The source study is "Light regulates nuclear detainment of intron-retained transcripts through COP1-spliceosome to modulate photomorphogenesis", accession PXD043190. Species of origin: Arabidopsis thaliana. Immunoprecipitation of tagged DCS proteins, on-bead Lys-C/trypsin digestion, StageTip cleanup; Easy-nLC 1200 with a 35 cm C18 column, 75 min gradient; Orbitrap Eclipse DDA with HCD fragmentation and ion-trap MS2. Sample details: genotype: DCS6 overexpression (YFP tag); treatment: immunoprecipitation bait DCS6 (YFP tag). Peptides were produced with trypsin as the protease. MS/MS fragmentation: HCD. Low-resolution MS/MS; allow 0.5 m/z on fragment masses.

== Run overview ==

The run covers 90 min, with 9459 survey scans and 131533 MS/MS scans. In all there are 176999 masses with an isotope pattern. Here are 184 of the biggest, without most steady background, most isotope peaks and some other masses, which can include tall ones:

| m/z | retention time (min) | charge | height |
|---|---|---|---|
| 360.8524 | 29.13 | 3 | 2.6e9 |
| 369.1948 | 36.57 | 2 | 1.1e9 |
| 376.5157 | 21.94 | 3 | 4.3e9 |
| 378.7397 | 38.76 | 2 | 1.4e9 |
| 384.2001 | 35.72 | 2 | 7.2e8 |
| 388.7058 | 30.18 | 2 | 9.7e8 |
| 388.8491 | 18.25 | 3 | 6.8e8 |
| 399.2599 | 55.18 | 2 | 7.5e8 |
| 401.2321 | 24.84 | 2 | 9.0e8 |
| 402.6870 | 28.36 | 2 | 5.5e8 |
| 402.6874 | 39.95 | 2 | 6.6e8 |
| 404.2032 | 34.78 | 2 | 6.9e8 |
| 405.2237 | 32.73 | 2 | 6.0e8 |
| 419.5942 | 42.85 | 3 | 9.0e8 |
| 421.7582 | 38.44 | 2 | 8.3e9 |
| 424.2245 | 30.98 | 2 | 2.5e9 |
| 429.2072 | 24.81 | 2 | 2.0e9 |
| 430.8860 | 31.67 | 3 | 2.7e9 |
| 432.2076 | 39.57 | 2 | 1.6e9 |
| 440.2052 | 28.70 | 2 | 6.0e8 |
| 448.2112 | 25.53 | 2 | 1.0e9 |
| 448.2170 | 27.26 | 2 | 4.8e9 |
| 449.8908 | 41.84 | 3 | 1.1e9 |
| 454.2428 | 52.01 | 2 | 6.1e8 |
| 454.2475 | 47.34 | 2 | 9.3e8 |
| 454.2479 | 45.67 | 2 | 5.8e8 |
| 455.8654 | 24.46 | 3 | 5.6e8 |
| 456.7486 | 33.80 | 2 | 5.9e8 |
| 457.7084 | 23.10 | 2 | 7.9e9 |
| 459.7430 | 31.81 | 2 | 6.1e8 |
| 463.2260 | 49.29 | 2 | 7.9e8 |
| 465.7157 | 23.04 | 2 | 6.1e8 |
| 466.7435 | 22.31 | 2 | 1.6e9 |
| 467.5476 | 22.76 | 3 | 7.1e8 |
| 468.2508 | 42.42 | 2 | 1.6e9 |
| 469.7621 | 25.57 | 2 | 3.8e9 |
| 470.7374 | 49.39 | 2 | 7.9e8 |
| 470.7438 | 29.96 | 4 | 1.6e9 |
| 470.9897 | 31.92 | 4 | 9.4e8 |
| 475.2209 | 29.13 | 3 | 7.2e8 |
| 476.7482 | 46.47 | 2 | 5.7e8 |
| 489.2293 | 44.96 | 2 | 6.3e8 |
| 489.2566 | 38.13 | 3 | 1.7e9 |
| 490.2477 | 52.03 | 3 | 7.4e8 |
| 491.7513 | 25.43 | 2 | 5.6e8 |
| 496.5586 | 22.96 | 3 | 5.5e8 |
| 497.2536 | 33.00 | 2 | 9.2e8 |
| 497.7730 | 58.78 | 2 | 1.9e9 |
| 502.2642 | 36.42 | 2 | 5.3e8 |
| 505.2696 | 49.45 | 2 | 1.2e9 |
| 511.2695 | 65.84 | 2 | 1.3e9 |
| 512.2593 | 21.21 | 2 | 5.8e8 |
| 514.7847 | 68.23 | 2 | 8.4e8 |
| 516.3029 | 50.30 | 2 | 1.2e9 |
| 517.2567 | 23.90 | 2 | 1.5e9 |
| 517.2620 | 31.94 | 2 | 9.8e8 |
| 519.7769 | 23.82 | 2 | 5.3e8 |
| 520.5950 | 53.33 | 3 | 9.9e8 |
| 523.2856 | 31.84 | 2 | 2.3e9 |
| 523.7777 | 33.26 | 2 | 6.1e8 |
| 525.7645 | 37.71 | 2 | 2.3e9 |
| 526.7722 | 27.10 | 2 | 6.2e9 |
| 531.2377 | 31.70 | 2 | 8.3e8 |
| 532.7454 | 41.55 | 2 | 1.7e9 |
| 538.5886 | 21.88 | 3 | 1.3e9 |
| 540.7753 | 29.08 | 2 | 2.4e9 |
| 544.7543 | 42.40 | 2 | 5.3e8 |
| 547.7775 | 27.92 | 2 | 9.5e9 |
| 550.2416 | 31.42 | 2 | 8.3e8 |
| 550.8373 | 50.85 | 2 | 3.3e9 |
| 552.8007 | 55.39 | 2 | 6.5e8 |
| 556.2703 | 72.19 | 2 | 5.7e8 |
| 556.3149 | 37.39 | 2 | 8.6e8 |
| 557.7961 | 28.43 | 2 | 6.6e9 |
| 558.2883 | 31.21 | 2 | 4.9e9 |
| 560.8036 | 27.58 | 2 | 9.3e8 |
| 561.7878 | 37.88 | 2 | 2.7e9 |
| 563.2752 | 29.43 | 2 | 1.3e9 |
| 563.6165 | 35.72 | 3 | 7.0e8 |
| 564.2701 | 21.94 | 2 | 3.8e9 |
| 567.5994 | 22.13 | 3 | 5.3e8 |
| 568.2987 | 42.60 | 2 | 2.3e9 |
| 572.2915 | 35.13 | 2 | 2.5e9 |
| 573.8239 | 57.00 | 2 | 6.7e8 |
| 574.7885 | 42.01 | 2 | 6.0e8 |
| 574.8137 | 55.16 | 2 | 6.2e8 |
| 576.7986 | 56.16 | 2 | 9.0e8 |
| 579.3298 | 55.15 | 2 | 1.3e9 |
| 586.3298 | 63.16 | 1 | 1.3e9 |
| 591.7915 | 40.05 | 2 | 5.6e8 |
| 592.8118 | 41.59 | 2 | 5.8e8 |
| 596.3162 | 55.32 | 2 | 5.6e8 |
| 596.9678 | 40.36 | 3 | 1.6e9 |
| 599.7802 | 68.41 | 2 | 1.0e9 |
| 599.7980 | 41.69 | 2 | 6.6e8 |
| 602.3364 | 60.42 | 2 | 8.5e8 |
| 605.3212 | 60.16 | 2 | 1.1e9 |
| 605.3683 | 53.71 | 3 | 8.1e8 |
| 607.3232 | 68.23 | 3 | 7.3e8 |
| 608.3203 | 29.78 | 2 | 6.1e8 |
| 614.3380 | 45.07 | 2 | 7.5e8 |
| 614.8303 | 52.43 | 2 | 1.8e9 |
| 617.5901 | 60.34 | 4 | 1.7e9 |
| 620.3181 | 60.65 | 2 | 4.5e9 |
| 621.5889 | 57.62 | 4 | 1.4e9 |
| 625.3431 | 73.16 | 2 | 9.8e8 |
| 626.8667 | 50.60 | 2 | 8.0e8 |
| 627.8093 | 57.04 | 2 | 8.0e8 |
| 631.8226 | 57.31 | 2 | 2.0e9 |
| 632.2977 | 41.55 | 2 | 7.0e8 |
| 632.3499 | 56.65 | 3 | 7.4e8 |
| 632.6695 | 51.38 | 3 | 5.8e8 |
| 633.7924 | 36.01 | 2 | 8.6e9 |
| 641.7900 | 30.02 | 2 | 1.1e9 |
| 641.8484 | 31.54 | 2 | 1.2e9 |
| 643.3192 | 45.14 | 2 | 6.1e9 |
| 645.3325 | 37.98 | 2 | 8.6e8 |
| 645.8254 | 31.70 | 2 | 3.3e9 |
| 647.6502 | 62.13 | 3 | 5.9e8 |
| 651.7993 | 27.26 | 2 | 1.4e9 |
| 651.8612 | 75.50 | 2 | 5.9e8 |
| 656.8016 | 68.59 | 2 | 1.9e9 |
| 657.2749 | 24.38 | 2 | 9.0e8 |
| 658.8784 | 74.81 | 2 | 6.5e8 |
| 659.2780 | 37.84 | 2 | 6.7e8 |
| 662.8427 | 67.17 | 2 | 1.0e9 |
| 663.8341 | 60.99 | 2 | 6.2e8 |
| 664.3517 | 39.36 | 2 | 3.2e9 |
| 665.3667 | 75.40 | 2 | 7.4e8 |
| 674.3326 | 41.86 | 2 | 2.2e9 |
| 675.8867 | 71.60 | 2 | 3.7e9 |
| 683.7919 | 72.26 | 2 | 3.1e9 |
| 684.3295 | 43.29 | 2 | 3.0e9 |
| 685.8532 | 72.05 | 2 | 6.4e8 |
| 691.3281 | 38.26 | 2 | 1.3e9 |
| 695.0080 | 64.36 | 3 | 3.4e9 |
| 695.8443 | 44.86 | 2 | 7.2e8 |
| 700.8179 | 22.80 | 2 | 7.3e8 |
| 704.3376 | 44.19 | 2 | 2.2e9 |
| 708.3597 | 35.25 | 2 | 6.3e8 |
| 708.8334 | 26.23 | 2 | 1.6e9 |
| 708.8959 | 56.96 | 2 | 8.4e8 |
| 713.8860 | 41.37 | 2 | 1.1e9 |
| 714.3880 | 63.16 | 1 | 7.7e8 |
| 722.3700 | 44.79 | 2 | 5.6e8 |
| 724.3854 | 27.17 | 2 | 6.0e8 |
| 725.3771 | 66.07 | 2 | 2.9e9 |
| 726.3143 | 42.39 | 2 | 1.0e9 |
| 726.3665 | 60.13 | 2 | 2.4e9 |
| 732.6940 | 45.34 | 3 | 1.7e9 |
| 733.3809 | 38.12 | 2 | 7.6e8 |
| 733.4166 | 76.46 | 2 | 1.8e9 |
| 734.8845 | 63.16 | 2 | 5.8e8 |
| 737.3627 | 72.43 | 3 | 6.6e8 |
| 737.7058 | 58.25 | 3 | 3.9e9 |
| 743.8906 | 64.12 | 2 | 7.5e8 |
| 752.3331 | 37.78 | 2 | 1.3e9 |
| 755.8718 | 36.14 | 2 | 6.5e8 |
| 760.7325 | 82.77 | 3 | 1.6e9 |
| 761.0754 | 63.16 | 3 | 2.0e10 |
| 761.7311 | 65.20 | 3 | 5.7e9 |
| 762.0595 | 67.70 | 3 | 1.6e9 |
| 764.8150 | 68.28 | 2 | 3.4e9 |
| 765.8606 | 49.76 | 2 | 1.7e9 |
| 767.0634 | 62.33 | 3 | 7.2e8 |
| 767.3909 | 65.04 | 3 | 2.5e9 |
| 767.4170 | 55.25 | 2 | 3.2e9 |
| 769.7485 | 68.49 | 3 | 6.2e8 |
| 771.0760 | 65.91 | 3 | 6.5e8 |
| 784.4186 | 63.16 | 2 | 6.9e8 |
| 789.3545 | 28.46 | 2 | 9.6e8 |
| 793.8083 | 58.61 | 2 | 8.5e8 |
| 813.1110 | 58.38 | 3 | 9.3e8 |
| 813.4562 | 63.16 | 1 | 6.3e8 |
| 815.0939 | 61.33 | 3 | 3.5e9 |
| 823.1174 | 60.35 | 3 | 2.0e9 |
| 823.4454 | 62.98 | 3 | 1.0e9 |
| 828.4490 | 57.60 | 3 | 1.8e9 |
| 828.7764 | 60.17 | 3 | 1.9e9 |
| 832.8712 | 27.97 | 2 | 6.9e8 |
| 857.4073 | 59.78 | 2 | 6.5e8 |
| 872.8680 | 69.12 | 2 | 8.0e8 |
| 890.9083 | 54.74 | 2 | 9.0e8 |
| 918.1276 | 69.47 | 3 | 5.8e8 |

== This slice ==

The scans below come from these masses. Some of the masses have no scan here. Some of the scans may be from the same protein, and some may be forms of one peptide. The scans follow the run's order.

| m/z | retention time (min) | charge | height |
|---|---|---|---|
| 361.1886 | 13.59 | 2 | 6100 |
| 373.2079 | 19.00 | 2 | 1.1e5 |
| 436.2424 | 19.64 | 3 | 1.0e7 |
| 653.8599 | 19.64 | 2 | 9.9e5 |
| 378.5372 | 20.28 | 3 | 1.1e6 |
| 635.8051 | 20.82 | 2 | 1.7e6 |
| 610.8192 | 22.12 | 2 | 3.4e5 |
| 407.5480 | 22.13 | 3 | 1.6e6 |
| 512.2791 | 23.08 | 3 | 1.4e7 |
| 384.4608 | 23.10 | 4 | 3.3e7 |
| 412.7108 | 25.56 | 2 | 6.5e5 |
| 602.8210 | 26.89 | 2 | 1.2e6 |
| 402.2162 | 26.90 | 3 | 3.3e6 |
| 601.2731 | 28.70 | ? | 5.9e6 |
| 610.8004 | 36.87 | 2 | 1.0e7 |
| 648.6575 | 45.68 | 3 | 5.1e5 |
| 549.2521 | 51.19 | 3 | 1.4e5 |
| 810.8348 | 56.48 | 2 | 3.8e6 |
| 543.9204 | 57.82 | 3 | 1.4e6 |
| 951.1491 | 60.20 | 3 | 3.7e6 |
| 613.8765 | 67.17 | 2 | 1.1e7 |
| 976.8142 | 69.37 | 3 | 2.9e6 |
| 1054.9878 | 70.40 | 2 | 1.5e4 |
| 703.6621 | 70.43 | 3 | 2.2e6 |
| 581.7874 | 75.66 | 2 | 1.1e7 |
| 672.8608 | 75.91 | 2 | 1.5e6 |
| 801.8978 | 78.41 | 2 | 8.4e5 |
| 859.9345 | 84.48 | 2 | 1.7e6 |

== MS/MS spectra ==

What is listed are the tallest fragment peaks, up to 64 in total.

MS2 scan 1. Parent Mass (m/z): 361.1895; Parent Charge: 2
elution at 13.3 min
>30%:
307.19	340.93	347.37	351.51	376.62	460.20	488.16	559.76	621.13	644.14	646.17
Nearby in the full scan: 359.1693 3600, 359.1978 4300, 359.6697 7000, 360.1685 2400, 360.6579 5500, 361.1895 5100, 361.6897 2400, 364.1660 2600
Sequences that fit: {"SSSILASG": 0.99}
Marked peaks: 460.20 (y5+) | 488.16 (b5+) | 347.37 (y4+) | 646.17 (b7+)

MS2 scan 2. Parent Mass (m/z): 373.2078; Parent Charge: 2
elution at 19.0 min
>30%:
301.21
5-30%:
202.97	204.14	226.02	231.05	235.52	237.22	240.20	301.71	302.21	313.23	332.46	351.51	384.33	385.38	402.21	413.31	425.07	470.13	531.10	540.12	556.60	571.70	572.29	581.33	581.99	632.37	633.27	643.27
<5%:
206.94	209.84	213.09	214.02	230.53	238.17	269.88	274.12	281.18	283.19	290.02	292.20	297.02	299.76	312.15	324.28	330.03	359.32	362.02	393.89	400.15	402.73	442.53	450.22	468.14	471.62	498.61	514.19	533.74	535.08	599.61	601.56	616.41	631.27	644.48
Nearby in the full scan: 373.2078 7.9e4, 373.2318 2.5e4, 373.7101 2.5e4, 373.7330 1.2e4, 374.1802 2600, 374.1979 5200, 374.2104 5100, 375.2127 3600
Sequences that fit: {"ITETPGK": 0.99}
Marked peaks: 301.21 (y3+) | 204.14 (y2+) | 402.21 (y4+) | 632.37 (y6+) | 633.27 (y6+ isotope) | 581.33 (b6-H2O+) | 283.19 (y3-H2O+)

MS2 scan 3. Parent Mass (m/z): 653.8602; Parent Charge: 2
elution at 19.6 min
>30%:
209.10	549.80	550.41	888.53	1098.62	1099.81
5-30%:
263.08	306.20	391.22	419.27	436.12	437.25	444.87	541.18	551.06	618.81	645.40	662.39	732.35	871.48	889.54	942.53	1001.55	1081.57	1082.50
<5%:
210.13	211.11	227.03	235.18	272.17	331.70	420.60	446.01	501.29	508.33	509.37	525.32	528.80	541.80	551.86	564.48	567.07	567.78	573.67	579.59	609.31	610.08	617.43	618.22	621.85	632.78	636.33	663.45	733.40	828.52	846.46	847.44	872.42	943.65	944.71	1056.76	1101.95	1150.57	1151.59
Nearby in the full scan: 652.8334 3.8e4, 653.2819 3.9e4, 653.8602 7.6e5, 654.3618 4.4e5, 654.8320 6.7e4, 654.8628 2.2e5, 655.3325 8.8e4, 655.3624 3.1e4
Sequences that fit: {"AHPIPEHPRPR": 0.99}
Marked peaks: 549.80 (y9++) | 209.10 (b2+) | 1098.62 (y9+) | 888.53 (y7+) | 1099.81 (y9+ isotope) | 444.87 (y7++) | 889.54 (y7+ isotope) | 662.39 (y5+) | 1081.57 (y9-NH3+) | 419.27 (b4+) | 618.81 (y10++) | 871.48 (y7-NH3+) | 1082.50 (y9-NH3+ isotope) | 306.20 (b3+) | 391.22 (a4+) | 1001.55 (y8+) | 272.17 (y2+) | 872.42 (y7-NH3+ isotope) | 508.33 (y4-NH3+) | 663.45 (y5+ isotope) | 525.32 (y4+) | 331.70 (y5++) | 501.29 (y8++)

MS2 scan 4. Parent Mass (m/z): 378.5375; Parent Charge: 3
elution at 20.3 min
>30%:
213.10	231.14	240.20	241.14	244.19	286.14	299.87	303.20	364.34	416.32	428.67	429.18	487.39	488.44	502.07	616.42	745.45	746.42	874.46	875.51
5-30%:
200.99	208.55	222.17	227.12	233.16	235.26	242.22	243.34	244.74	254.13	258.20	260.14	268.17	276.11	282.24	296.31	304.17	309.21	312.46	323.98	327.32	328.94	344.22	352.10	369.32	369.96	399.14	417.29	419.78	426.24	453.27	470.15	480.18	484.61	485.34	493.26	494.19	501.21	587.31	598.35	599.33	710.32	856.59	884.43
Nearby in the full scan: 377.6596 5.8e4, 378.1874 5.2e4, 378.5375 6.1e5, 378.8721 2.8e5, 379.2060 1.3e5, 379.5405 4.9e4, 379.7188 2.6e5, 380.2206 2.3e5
Sequences that fit: {"MKEEEALKR": 0.99}
Marked peaks: 303.20 (y2+) | 616.42 (y5+) | 874.46 (y7+) | 416.32 (y3+) | 745.45 (y6+) | 487.39 (y4+) | 502.07 (y8++) | 746.42 (y6+ isotope) | 875.51 (y7+ isotope) | 244.19 (y4++) | 488.44 (y4+ isotope) | 417.29 (y3+ isotope) | 480.18 (b8++) | 260.14 (b2+)

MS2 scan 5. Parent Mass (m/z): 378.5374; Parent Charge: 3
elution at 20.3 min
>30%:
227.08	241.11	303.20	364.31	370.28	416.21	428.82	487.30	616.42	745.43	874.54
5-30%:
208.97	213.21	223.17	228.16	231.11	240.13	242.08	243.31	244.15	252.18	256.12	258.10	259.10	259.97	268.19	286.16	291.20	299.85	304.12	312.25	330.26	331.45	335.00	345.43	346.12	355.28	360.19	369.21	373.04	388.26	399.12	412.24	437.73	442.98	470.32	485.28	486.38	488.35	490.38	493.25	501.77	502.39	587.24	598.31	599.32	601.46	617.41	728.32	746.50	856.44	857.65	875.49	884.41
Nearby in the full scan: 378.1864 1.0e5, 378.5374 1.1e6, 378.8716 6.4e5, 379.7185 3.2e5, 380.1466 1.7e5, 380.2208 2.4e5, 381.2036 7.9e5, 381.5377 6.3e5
The same precursor as scan 4 and at about the same time. Shared peaks include scan 4's y2+, y4+, y4++, y5+, y6+, y7+ and y8++.
Sequences that fit: {"MKEEEALKR": 0.99}
Marked peaks: 487.30 (y4+) | 745.43 (y6+) | 874.54 (y7+) | 303.20 (y2+) | 616.42 (y5+) | 416.21 (y3+ or b7++) | 244.15 (y4++) | 875.49 (y7+ isotope) | 746.50 (y6+ isotope) | 617.41 (y5+ isotope) | 437.73 (y7++) | 501.77 (y8++) | 488.35 (y4+ isotope)

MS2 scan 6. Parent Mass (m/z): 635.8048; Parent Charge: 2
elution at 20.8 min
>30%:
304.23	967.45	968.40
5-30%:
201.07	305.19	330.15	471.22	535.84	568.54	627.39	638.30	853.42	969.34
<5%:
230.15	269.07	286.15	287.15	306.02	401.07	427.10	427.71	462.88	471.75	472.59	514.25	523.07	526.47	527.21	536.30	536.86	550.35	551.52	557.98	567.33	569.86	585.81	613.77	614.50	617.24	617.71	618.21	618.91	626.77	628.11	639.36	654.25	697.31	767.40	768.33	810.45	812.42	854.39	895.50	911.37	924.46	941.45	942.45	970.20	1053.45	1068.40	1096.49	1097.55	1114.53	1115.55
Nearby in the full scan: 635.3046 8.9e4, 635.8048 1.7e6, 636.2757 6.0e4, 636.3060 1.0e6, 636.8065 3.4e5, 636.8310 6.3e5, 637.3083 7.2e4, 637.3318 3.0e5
Sequences that fit: {"AEEAPRPTDER": 0.99}
Marked peaks: 304.23 (y2+) | 967.45 (b9+) | 968.40 (b9+ isotope) | 535.84 (y9++) | 853.42 (y7-NH3+) | 201.07 (b2+) | 471.22 (y8++) | 330.15 (b3+) | 1096.49 (b10+) | 626.77 (prec-H2O++) | 924.46 (y8-NH3+) | 617.24 (y5+) | 854.39 (y7-NH3+ isotope) | 654.25 (b6+) | 287.15 (y2-NH3+) | 941.45 (y8+) | 286.15 (y2-H2O+) | 401.07 (b4+)

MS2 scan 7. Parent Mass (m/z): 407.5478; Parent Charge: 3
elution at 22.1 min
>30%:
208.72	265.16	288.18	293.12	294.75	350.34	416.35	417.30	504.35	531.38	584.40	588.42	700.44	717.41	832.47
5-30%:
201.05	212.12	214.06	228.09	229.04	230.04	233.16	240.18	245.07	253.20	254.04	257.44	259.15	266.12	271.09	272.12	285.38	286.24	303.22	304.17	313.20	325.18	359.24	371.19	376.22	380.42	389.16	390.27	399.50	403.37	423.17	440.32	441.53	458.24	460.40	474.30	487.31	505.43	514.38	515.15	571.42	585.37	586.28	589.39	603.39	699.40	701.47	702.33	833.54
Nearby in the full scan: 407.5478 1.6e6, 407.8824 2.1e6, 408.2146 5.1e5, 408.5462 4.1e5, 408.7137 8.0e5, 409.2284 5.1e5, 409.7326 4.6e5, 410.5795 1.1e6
Sequences that fit: {"KM(+15.99)IDEGDLRK": 0.99}
Marked peaks: 416.35 (y3+) | 208.72 (y3++) | 588.42 (y5+) | 504.35 (b4+) | 294.75 (y5++) | 417.30 (y3+ isotope) | 717.41 (y6+) | 531.38 (y4+) | 832.47 (y7+) | 589.39 (y5+ isotope) | 303.22 (y2+) | 487.31 (b4-NH3+) | 403.37 (b7++) | 259.15 (b2-NH3+) | 505.43 (b4+ isotope) | 514.38 (y4-NH3+)

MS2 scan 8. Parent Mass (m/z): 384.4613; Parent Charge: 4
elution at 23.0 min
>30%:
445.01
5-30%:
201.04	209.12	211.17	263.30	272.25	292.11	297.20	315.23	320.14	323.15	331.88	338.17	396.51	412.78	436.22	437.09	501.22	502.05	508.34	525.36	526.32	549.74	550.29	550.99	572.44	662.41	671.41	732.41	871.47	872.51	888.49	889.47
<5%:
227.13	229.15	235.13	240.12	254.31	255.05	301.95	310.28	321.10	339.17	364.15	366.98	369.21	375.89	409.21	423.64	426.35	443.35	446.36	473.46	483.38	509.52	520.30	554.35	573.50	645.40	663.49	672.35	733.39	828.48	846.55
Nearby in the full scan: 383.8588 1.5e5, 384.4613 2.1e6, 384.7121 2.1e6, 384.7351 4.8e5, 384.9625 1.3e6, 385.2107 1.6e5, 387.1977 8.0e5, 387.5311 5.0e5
Against scan 3, the neutral mass is about 228.11 Da heavier. Shared peaks include that scan's y4+, y5+, y5++, y7+, y7++ and y9++.
Sequences that fit: {"VEAHPIPEHPRPR": 0.99}
Marked peaks: 445.01 (y7++) | 331.88 (y5++) | 549.74 (y9++) | 888.49 (y7+) | 315.23 (b6-H2O++) | 525.36 (y4+) | 508.34 (y4-NH3+) | 889.47 (y7+ isotope) | 871.47 (y7-NH3+) | 662.41 (y5+) | 872.51 (y7-NH3+ isotope) | 526.32 (y4+ isotope) | 509.52 (y4-NH3+ isotope) | 229.15 (b2+) | 663.49 (y5+ isotope)

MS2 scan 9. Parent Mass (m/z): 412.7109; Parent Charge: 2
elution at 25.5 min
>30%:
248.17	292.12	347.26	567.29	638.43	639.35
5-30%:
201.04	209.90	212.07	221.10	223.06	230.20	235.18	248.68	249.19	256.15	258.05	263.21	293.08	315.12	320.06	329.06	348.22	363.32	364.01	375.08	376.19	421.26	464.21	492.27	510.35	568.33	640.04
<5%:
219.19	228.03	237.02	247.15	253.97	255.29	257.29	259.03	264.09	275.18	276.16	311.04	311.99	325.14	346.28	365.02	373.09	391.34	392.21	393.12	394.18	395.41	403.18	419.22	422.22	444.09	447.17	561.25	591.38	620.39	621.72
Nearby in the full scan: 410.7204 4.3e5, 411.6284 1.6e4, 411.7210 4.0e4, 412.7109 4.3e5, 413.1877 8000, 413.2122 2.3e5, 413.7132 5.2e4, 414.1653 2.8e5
Sequences that fit: {"DAAGYVTK": 0.98}
Marked peaks: 638.43 (y6+) | 248.17 (y2+) | 567.29 (y5+) | 639.35 (y6+ isotope) | 347.26 (y3+) | 230.20 (a3+ or y2-H2O+) | 568.33 (y5+ isotope) | 510.35 (y4+) | 256.15 (y4++) | 492.27 (y4-H2O+) | 258.05 (b3+) | 315.12 (b4+) | 620.39 (y6-H2O+)

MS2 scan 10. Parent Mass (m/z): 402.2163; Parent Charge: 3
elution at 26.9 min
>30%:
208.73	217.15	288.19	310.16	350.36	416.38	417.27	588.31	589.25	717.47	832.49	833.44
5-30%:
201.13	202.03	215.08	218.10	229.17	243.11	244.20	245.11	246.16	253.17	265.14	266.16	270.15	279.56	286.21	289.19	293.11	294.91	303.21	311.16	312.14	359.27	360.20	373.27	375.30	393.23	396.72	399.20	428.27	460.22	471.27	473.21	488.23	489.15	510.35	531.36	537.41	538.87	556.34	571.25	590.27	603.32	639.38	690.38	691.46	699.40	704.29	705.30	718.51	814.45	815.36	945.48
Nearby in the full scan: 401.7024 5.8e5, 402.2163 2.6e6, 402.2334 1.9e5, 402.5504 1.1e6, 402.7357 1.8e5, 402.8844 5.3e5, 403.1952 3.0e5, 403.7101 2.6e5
Against scan 7, the neutral mass is about 15.99 Da lighter. The peaks in common include that scan's y2+, y3+, y3++, y4+, y5+, y5++, y6+ and y7+. Shifted by that mass: that scan's b4+ to 488.23.
Sequences that fit: {"KMIDEGDLRK": 0.99}
Marked peaks: 416.38 (y3+) | 832.49 (y7+) | 588.31 (y5+) | 208.73 (y3++) | 833.44 (y7+ isotope) | 717.47 (y6+) | 417.27 (y3+ isotope) | 488.23 (b4+) | 531.36 (y4+) | 294.91 (y5++) | 471.27 (b4-NH3+) | 473.21 (y8++) | 303.21 (y2+) | 945.48 (y8+) | 538.87 (y9++) | 359.27 (y6++) | 373.27 (b3+) | 718.51 (y6+ isotope)

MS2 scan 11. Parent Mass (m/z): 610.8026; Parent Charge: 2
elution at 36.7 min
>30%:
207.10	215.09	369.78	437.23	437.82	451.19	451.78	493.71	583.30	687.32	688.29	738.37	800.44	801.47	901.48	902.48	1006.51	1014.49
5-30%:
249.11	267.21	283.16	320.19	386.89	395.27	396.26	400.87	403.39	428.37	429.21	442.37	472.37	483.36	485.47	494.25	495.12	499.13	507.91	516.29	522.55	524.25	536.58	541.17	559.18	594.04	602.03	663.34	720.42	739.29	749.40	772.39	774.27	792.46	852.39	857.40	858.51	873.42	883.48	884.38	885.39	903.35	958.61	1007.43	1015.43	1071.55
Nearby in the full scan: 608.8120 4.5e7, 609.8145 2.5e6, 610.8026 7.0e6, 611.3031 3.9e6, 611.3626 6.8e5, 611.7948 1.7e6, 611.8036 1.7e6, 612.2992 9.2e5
Sequences that fit: {"TLKEHEYIGM": 0.99}
Marked peaks: 901.48 (b7+) | 451.19 (b7++) | 207.10 (y2+) | 738.37 (b6+) | 369.78 (b6++) | 1006.51 (y8+) | 215.09 (b2+) | 902.48 (b7+ isotope) | 1014.49 (b8+) | 739.29 (b6+ isotope) | 602.03 (prec-H2O++) | 1007.43 (y8+ isotope) | 1015.43 (b8+ isotope) | 320.19 (y3+) | 483.36 (y4+) | 883.48 (b7-H2O+) | 720.42 (b6-H2O+) | 472.37 (b4+) | 873.42 (a7+) | 1071.55 (b9+) | 749.40 (y6+)

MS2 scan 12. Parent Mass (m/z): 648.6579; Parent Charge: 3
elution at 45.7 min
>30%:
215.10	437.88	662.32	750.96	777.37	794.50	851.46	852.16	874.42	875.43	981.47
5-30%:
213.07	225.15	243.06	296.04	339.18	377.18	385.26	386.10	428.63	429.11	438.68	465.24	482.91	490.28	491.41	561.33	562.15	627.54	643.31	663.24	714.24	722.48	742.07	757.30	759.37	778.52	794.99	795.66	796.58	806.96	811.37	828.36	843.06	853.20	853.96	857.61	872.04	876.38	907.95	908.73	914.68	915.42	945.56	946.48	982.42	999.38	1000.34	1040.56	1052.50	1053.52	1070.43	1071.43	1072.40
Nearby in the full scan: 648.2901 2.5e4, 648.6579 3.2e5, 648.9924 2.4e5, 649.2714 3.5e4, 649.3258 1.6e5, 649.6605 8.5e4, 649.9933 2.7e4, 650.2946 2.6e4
Sequences that fit: {"ELNSGLRNDAPDTAIAMR": 0.99}
Marked peaks: 851.46 (y16++) | 874.42 (y8+) | 215.10 (a2+) | 662.32 (y6+) | 437.88 (y8++) | 981.47 (b9-H2O+) | 777.37 (y7+) | 750.96 (y14++) | 794.50 (y15++) | 875.43 (y8+ isotope) | 1052.50 (b10-H2O+) | 490.28 (y4+) | 1070.43 (b10+) | 377.18 (y3+) | 999.38 (b9+) | 982.42 (b9-H2O+ isotope) | 561.33 (y5+) | 1071.43 (b10+ isotope) | 722.48 (y13++) | 339.18 (b3-H2O+) | 907.95 (y17++) | 663.24 (y6+ isotope) | 778.52 (y7+ isotope) | 243.06 (b2+) | 945.56 (y9+) | 1000.34 (b9+ isotope) | 225.15 (b2-H2O+) | 759.37 (y7-H2O+) | 742.07 (y14-H2O++)

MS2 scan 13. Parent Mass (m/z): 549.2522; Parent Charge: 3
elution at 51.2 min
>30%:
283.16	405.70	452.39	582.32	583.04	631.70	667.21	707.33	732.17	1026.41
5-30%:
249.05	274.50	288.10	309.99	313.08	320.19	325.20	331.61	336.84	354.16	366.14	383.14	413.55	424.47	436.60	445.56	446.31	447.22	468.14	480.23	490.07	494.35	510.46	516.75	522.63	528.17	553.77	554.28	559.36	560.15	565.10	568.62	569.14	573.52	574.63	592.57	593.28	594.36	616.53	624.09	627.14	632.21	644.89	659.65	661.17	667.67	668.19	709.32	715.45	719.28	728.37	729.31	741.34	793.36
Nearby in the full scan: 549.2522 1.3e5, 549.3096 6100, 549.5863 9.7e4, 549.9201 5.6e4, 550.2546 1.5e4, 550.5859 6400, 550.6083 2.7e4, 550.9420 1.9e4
Sequences that fit: {"LDHQVNFGDHVAM(+15.99)F": 0.99}
Marked peaks: 582.32 (b10++) | 667.21 (b12++) | 707.33 (b6+) | 1026.41 (b9+) | 631.70 (b11++) | 366.14 (b3+ or y3-H2O+) | 593.28 (b5+) | 494.35 (b4+ or b13+++) | 354.16 (b6++) | 313.08 (y2+) | 709.32 (y12++)

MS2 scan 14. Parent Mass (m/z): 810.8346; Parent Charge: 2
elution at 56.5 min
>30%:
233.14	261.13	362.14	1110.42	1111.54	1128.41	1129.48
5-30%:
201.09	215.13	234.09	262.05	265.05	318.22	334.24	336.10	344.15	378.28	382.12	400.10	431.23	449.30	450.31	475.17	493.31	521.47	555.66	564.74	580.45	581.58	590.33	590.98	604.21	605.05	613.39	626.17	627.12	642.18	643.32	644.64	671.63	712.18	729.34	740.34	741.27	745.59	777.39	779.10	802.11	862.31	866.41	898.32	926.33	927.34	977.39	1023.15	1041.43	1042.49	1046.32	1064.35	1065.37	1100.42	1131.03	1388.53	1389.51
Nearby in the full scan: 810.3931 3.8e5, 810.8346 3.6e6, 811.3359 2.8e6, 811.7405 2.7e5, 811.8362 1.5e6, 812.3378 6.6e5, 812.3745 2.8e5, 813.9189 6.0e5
Sequences that fit: {"M(+15.99)DHPENWDSPYTL": 0.99}
Marked peaks: 233.14 (y2+) | 1128.41 (b9+) | 1110.42 (b9-H2O+) | 1129.48 (b9+ isotope) | 1111.54 (b9-H2O+ isotope) | 493.31 (y4+) | 1041.43 (b8+) | 740.34 (b6+) | 400.10 (b3+) | 926.33 (b7+) | 613.39 (b10++) | 1042.49 (b8+ isotope) | 475.17 (y4-H2O+) | 215.13 (y2-H2O+) | 564.74 (b9++) | 626.17 (b5+) | 382.12 (b3-H2O+) | 1388.53 (b11+) | 580.45 (y5+) | 802.11 (prec-H2O++) | 378.28 (y3-H2O+) | 1389.51 (b11+ isotope) | 1100.42 (a9+) | 741.27 (b6+ isotope) | 927.34 (b7+ isotope) | 898.32 (a7+) | 712.18 (a6+)

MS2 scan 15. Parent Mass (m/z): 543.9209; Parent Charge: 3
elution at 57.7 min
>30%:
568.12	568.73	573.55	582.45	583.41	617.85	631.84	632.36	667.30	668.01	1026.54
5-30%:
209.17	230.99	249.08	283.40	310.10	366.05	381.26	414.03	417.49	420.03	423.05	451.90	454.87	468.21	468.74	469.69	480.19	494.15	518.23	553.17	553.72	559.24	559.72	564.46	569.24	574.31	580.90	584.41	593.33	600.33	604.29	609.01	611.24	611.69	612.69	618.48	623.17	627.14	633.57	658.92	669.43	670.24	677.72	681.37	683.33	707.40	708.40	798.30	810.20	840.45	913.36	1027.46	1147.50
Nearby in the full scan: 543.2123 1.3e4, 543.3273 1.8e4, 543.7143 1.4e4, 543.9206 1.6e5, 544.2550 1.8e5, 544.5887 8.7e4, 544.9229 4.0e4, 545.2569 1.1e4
Compared with scan 13, this peptide measures about 15.99 Da lighter. The peaks in common include that scan's b5+, b6+, b9+, b10++, b11++ and b12++.
Sequences that fit: {"LDHQVNFGDHVAMF": 0.99}
Marked peaks: 582.45 (b10++) | 631.84 (b11++) | 568.73 (y10++) | 1026.54 (b9+) | 667.30 (b12++) | 494.15 (b4+) | 593.33 (b5+) | 468.21 (y12+++) | 1027.46 (b9+ isotope) | 366.05 (b3+) | 604.29 (y5+) | 707.40 (b6+)

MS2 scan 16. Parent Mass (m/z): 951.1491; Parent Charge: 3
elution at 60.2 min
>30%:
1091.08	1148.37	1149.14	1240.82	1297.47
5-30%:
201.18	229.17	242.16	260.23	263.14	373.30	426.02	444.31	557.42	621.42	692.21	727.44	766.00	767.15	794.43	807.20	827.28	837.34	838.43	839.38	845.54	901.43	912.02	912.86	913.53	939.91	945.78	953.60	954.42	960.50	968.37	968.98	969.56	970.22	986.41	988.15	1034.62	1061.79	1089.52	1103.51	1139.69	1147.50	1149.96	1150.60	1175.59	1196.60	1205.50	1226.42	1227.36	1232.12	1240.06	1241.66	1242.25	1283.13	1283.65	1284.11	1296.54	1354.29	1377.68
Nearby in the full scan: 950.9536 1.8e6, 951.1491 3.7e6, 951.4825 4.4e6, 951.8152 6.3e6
Sequences that fit: no confident match

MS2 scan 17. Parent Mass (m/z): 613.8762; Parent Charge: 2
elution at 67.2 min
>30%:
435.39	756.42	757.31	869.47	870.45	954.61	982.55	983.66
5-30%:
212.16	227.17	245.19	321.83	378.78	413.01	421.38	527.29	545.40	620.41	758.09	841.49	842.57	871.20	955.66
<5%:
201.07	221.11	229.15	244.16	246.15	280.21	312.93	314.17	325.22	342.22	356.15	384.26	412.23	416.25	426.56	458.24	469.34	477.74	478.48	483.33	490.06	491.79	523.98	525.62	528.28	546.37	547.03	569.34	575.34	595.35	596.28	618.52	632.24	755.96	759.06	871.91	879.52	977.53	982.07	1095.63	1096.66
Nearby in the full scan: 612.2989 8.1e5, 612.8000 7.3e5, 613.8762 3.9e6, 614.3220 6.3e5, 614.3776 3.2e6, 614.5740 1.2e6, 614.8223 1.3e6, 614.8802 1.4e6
Sequences that fit: {"RSTLSPNIIIL": 0.99}
Marked peaks: 869.47 (b8+) | 756.42 (b7+) | 982.55 (b9+) | 983.66 (y9+) | 870.45 (b8+ isotope) | 757.31 (b7+ isotope) | 435.39 (b8++) | 954.61 (a9+) | 245.19 (y2+) | 841.49 (a8+) | 545.40 (b5+) | 378.78 (b7++) | 227.17 (b2-NH3+ or y2-H2O+) | 527.29 (b5-H2O+) | 546.37 (b5+ isotope) | 458.24 (b4+) | 244.16 (b2+) | 1095.63 (b10+)

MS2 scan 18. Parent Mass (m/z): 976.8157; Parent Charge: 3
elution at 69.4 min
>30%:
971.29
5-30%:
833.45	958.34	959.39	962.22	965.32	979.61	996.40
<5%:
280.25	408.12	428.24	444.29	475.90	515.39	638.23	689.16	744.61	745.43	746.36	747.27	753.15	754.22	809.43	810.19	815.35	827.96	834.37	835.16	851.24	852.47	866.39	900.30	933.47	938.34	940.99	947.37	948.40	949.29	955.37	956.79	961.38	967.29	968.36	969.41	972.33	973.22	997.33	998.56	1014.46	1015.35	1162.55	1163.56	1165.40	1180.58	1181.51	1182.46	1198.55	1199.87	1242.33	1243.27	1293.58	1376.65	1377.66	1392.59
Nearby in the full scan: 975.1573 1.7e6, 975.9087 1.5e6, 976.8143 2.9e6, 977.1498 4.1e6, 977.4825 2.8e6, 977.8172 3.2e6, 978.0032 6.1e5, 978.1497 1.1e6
Sequences that fit: no reliable match

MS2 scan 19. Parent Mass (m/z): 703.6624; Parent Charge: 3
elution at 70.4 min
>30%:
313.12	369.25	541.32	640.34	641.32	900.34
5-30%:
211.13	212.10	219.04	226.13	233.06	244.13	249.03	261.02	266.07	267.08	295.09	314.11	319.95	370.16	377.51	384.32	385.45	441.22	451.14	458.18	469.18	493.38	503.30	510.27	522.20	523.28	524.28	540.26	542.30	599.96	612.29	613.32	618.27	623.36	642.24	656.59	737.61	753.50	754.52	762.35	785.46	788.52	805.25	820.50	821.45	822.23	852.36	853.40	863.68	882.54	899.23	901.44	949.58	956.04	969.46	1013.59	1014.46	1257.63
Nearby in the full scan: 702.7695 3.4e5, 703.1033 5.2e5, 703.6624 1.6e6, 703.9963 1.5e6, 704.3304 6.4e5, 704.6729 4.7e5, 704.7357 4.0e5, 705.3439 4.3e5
Sequences that fit: {"AGHFQVPYLEDPNTGVAM(+15.99)F": 0.99}
Marked peaks: 640.34 (b6+) | 900.34 (b8+) | 641.32 (y6+) | 313.12 (y2+) | 541.32 (b5+) | 369.25 (b7++) | 384.32 (y3+) | 901.44 (b8+ isotope) | 623.36 (b6-NH3+ or y6-H2O+) | 852.36 (y8+) | 540.26 (y5+) | 1013.59 (b9+) | 899.23 (b17++) | 542.30 (b5+ isotope) | 266.07 (b3+) | 1014.46 (b9+ isotope) | 642.24 (y6+ isotope) | 785.46 (b14++) | 1257.63 (b11+) | 295.09 (y2-H2O+) | 863.68 (b16++) | 385.45 (y3+ isotope)

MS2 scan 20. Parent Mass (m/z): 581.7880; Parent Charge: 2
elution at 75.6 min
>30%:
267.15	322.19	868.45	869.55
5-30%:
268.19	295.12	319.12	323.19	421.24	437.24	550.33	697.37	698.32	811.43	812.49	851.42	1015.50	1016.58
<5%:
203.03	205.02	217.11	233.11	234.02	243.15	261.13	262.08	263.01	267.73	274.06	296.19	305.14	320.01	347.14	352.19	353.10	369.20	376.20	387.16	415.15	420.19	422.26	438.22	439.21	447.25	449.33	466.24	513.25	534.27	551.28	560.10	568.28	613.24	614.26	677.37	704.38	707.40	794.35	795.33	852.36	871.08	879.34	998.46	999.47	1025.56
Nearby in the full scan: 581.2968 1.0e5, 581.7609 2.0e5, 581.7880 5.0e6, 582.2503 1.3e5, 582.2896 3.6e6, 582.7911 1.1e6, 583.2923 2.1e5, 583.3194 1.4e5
Sequences that fit: {"FFGNFLDFR": 0.99}
Marked peaks: 868.45 (y7+) | 267.15 (a2+) | 869.55 (y7+ isotope) | 322.19 (y2+) | 1015.50 (y8+) | 697.37 (y5+) | 1016.58 (y8+ isotope) | 550.33 (y4+) | 811.43 (y6+) | 295.12 (b2+) | 437.24 (y3+) | 851.42 (y7-NH3+) | 698.32 (y5+ isotope) | 812.49 (y6+ isotope) | 852.36 (y7-NH3+ isotope) | 551.28 (y4+ isotope) | 352.19 (b3+) | 998.46 (y8-NH3+) | 466.24 (b4+) | 305.14 (y2-NH3+) | 794.35 (y6-NH3+) | 420.19 (y3-NH3+) | 999.47 (y8-NH3+ isotope) | 795.33 (y6-NH3+ isotope)

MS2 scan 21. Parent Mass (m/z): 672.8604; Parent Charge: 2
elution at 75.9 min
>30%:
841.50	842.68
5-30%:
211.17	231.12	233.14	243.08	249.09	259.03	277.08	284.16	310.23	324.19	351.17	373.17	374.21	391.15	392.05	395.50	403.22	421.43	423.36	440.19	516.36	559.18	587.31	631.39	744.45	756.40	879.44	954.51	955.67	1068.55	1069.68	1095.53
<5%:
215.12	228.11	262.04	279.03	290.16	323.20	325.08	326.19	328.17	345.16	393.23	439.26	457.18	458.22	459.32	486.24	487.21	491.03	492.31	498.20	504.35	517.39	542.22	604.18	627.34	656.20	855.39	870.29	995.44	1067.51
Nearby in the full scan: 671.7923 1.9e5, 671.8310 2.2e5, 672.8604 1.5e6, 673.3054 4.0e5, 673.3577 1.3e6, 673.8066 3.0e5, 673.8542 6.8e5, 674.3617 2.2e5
Sequences that fit: {"EFNLPLDIIDR": 0.99}
Marked peaks: 841.50 (y7+) | 842.68 (y7+ isotope) | 373.17 (b3-H2O+) | 391.15 (b3+) | 954.51 (y8+) | 249.09 (a2+) | 1068.55 (y9+) | 516.36 (y4+) | 259.03 (b2-H2O+) | 421.43 (y7++) | 277.08 (b2+) | 744.45 (y6+) | 1069.68 (y9+ isotope) | 403.22 (y3+) | 631.39 (y5+) | 955.67 (y8+ isotope) | 392.05 (b3+ isotope) | 517.39 (y4+ isotope) | 498.20 (y4-H2O+) | 290.16 (y2+) | 486.24 (b4-H2O+) | 504.35 (b4+)

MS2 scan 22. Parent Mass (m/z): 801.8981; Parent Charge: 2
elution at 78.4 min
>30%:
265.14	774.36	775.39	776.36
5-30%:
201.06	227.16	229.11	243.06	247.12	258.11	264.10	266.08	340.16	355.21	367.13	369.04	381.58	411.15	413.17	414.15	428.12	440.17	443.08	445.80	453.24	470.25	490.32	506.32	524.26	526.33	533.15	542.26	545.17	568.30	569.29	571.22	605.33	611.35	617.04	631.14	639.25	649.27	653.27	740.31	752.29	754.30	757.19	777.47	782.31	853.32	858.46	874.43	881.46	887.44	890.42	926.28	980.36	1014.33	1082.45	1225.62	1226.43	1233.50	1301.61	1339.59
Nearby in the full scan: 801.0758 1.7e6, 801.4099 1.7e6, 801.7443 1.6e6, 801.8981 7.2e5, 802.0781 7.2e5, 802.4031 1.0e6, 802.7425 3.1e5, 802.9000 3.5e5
Sequences that fit: {"LDPSPELEEASGIFV": 0.90}
Marked peaks: 265.14 (y2+) | 201.06 (a2+) | 752.29 (b7+) | 881.46 (b8+) | 229.11 (b2+) | 413.17 (b4+) | 1225.62 (b12+) | 639.25 (b6+) | 247.12 (y2-H2O+) | 611.35 (a6+)

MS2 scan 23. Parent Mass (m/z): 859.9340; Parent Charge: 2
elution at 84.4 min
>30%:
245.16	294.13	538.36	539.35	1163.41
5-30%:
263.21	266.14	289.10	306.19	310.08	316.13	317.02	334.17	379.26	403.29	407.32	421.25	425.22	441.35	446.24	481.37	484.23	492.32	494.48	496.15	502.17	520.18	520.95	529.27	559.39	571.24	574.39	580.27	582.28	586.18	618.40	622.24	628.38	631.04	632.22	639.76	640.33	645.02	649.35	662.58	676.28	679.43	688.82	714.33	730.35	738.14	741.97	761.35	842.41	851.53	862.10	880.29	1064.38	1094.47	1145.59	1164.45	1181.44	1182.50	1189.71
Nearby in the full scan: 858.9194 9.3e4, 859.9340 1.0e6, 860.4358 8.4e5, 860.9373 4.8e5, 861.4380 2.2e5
Sequences that fit: {"WFSVESGSVDSPPVIL": 0.99}
Marked peaks: 538.36 (y5+) | 245.16 (y2+) | 1163.41 (b11-H2O+) | 539.35 (y5+ isotope) | 306.19 (a2+) | 1164.45 (b11-H2O+ isotope) | 1181.44 (b11+) | 441.35 (y4+) | 334.17 (b2+) | 649.35 (b5+) | 1182.50 (b11+ isotope) | 316.13 (b2-H2O+) | 1094.47 (b10+) | 502.17 (b4-H2O+) | 492.32 (a4+) | 421.25 (b3+) | 520.18 (b4+) | 880.29 (b8+)

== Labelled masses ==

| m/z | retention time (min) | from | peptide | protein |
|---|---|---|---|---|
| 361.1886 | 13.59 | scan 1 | SSSILASG | UBA1 |
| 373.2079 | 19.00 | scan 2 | ITETPGK | GWD3 |
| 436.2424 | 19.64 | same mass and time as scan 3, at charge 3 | AHPIPEHPRPR | CHLP |
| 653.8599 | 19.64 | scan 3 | AHPIPEHPRPR | CHLP |
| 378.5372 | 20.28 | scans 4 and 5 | MKEEEALKR | Mitochondrial proton/calcium exchanger protein (A0A7G2EVE8) |
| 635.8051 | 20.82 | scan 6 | AEEAPRPTDER | SOUL-1 |
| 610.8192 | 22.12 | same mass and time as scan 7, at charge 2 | KM(+15.99)IDEGDLRK | CHLP |
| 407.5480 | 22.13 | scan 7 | KM(+15.99)IDEGDLRK | CHLP |
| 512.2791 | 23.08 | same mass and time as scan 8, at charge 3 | VEAHPIPEHPRPR | CHLP |
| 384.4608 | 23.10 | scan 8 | VEAHPIPEHPRPR | CHLP |
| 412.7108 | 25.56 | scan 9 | DAAGYVTK | CHLP |
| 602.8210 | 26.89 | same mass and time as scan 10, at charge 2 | KMIDEGDLRK | CHLP |
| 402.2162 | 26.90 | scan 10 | KMIDEGDLRK | CHLP |
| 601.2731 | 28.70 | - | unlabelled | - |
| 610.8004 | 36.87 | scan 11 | TLKEHEYIGM | CHLP |
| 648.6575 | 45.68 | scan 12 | ELNSGLRNDAPDTAIAMR | GWD3 |
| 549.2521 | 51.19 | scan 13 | LDHQVNFGDHVAM(+15.99)F | GWD3 |
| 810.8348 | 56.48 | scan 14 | M(+15.99)DHPENWDSPYTL | CHLP |
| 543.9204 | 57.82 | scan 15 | LDHQVNFGDHVAMF | GWD3 |
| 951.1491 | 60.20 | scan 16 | unlabelled | - |
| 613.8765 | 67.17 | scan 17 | RSTLSPNIIIL | Hydrophobic seed protein domain-containing protein (A0A5S9XUT2) |
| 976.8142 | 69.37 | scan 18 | unlabelled | - |
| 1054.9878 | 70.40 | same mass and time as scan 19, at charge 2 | AGHFQVPYLEDPNTGVAM(+15.99)F | GST N-terminal domain-containing protein (Q8LAP7) |
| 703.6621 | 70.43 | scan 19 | AGHFQVPYLEDPNTGVAM(+15.99)F | GST N-terminal domain-containing protein (Q8LAP7) |
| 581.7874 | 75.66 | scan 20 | FFGNFLDFR | Hydrophobic seed protein domain-containing protein (A0A5S9XUT2) |
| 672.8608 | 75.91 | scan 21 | EFNLPLDIIDR | CHLP |
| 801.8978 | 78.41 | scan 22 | LDPSPELEEASGIFV | CLH1 |
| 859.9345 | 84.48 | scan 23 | WFSVESGSVDSPPVIL | AB hydrolase-1 domain-containing protein (A0A178UU19) |

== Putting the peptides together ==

- Scans 2, 12, 13 and 15: 3 peptides of Phosphoglucan, water dikinase, chloroplastic (GWD3, Q6ZY51). These scans cover residues 80-93, 410-416 and 499-516 of its 1196 residues.
- Scans 3, 7, 8, 9, 10, 11, 14 and 21: 7 peptides of Geranylgeranyl diphosphate reductase, chloroplastic (CHLP, Q9CA67). These scans cover residues 105-115, 135-144, 173-185, 310-322, 333-340 and 369-378 of its 467 residues.
- Scans 17 and 20: 2 peptides of Hydrophobic seed protein domain-containing protein (C24_LOCUS18868, A0A5S9XUT2). These scans cover residues 601-609 and 638-648 of its 663 residues.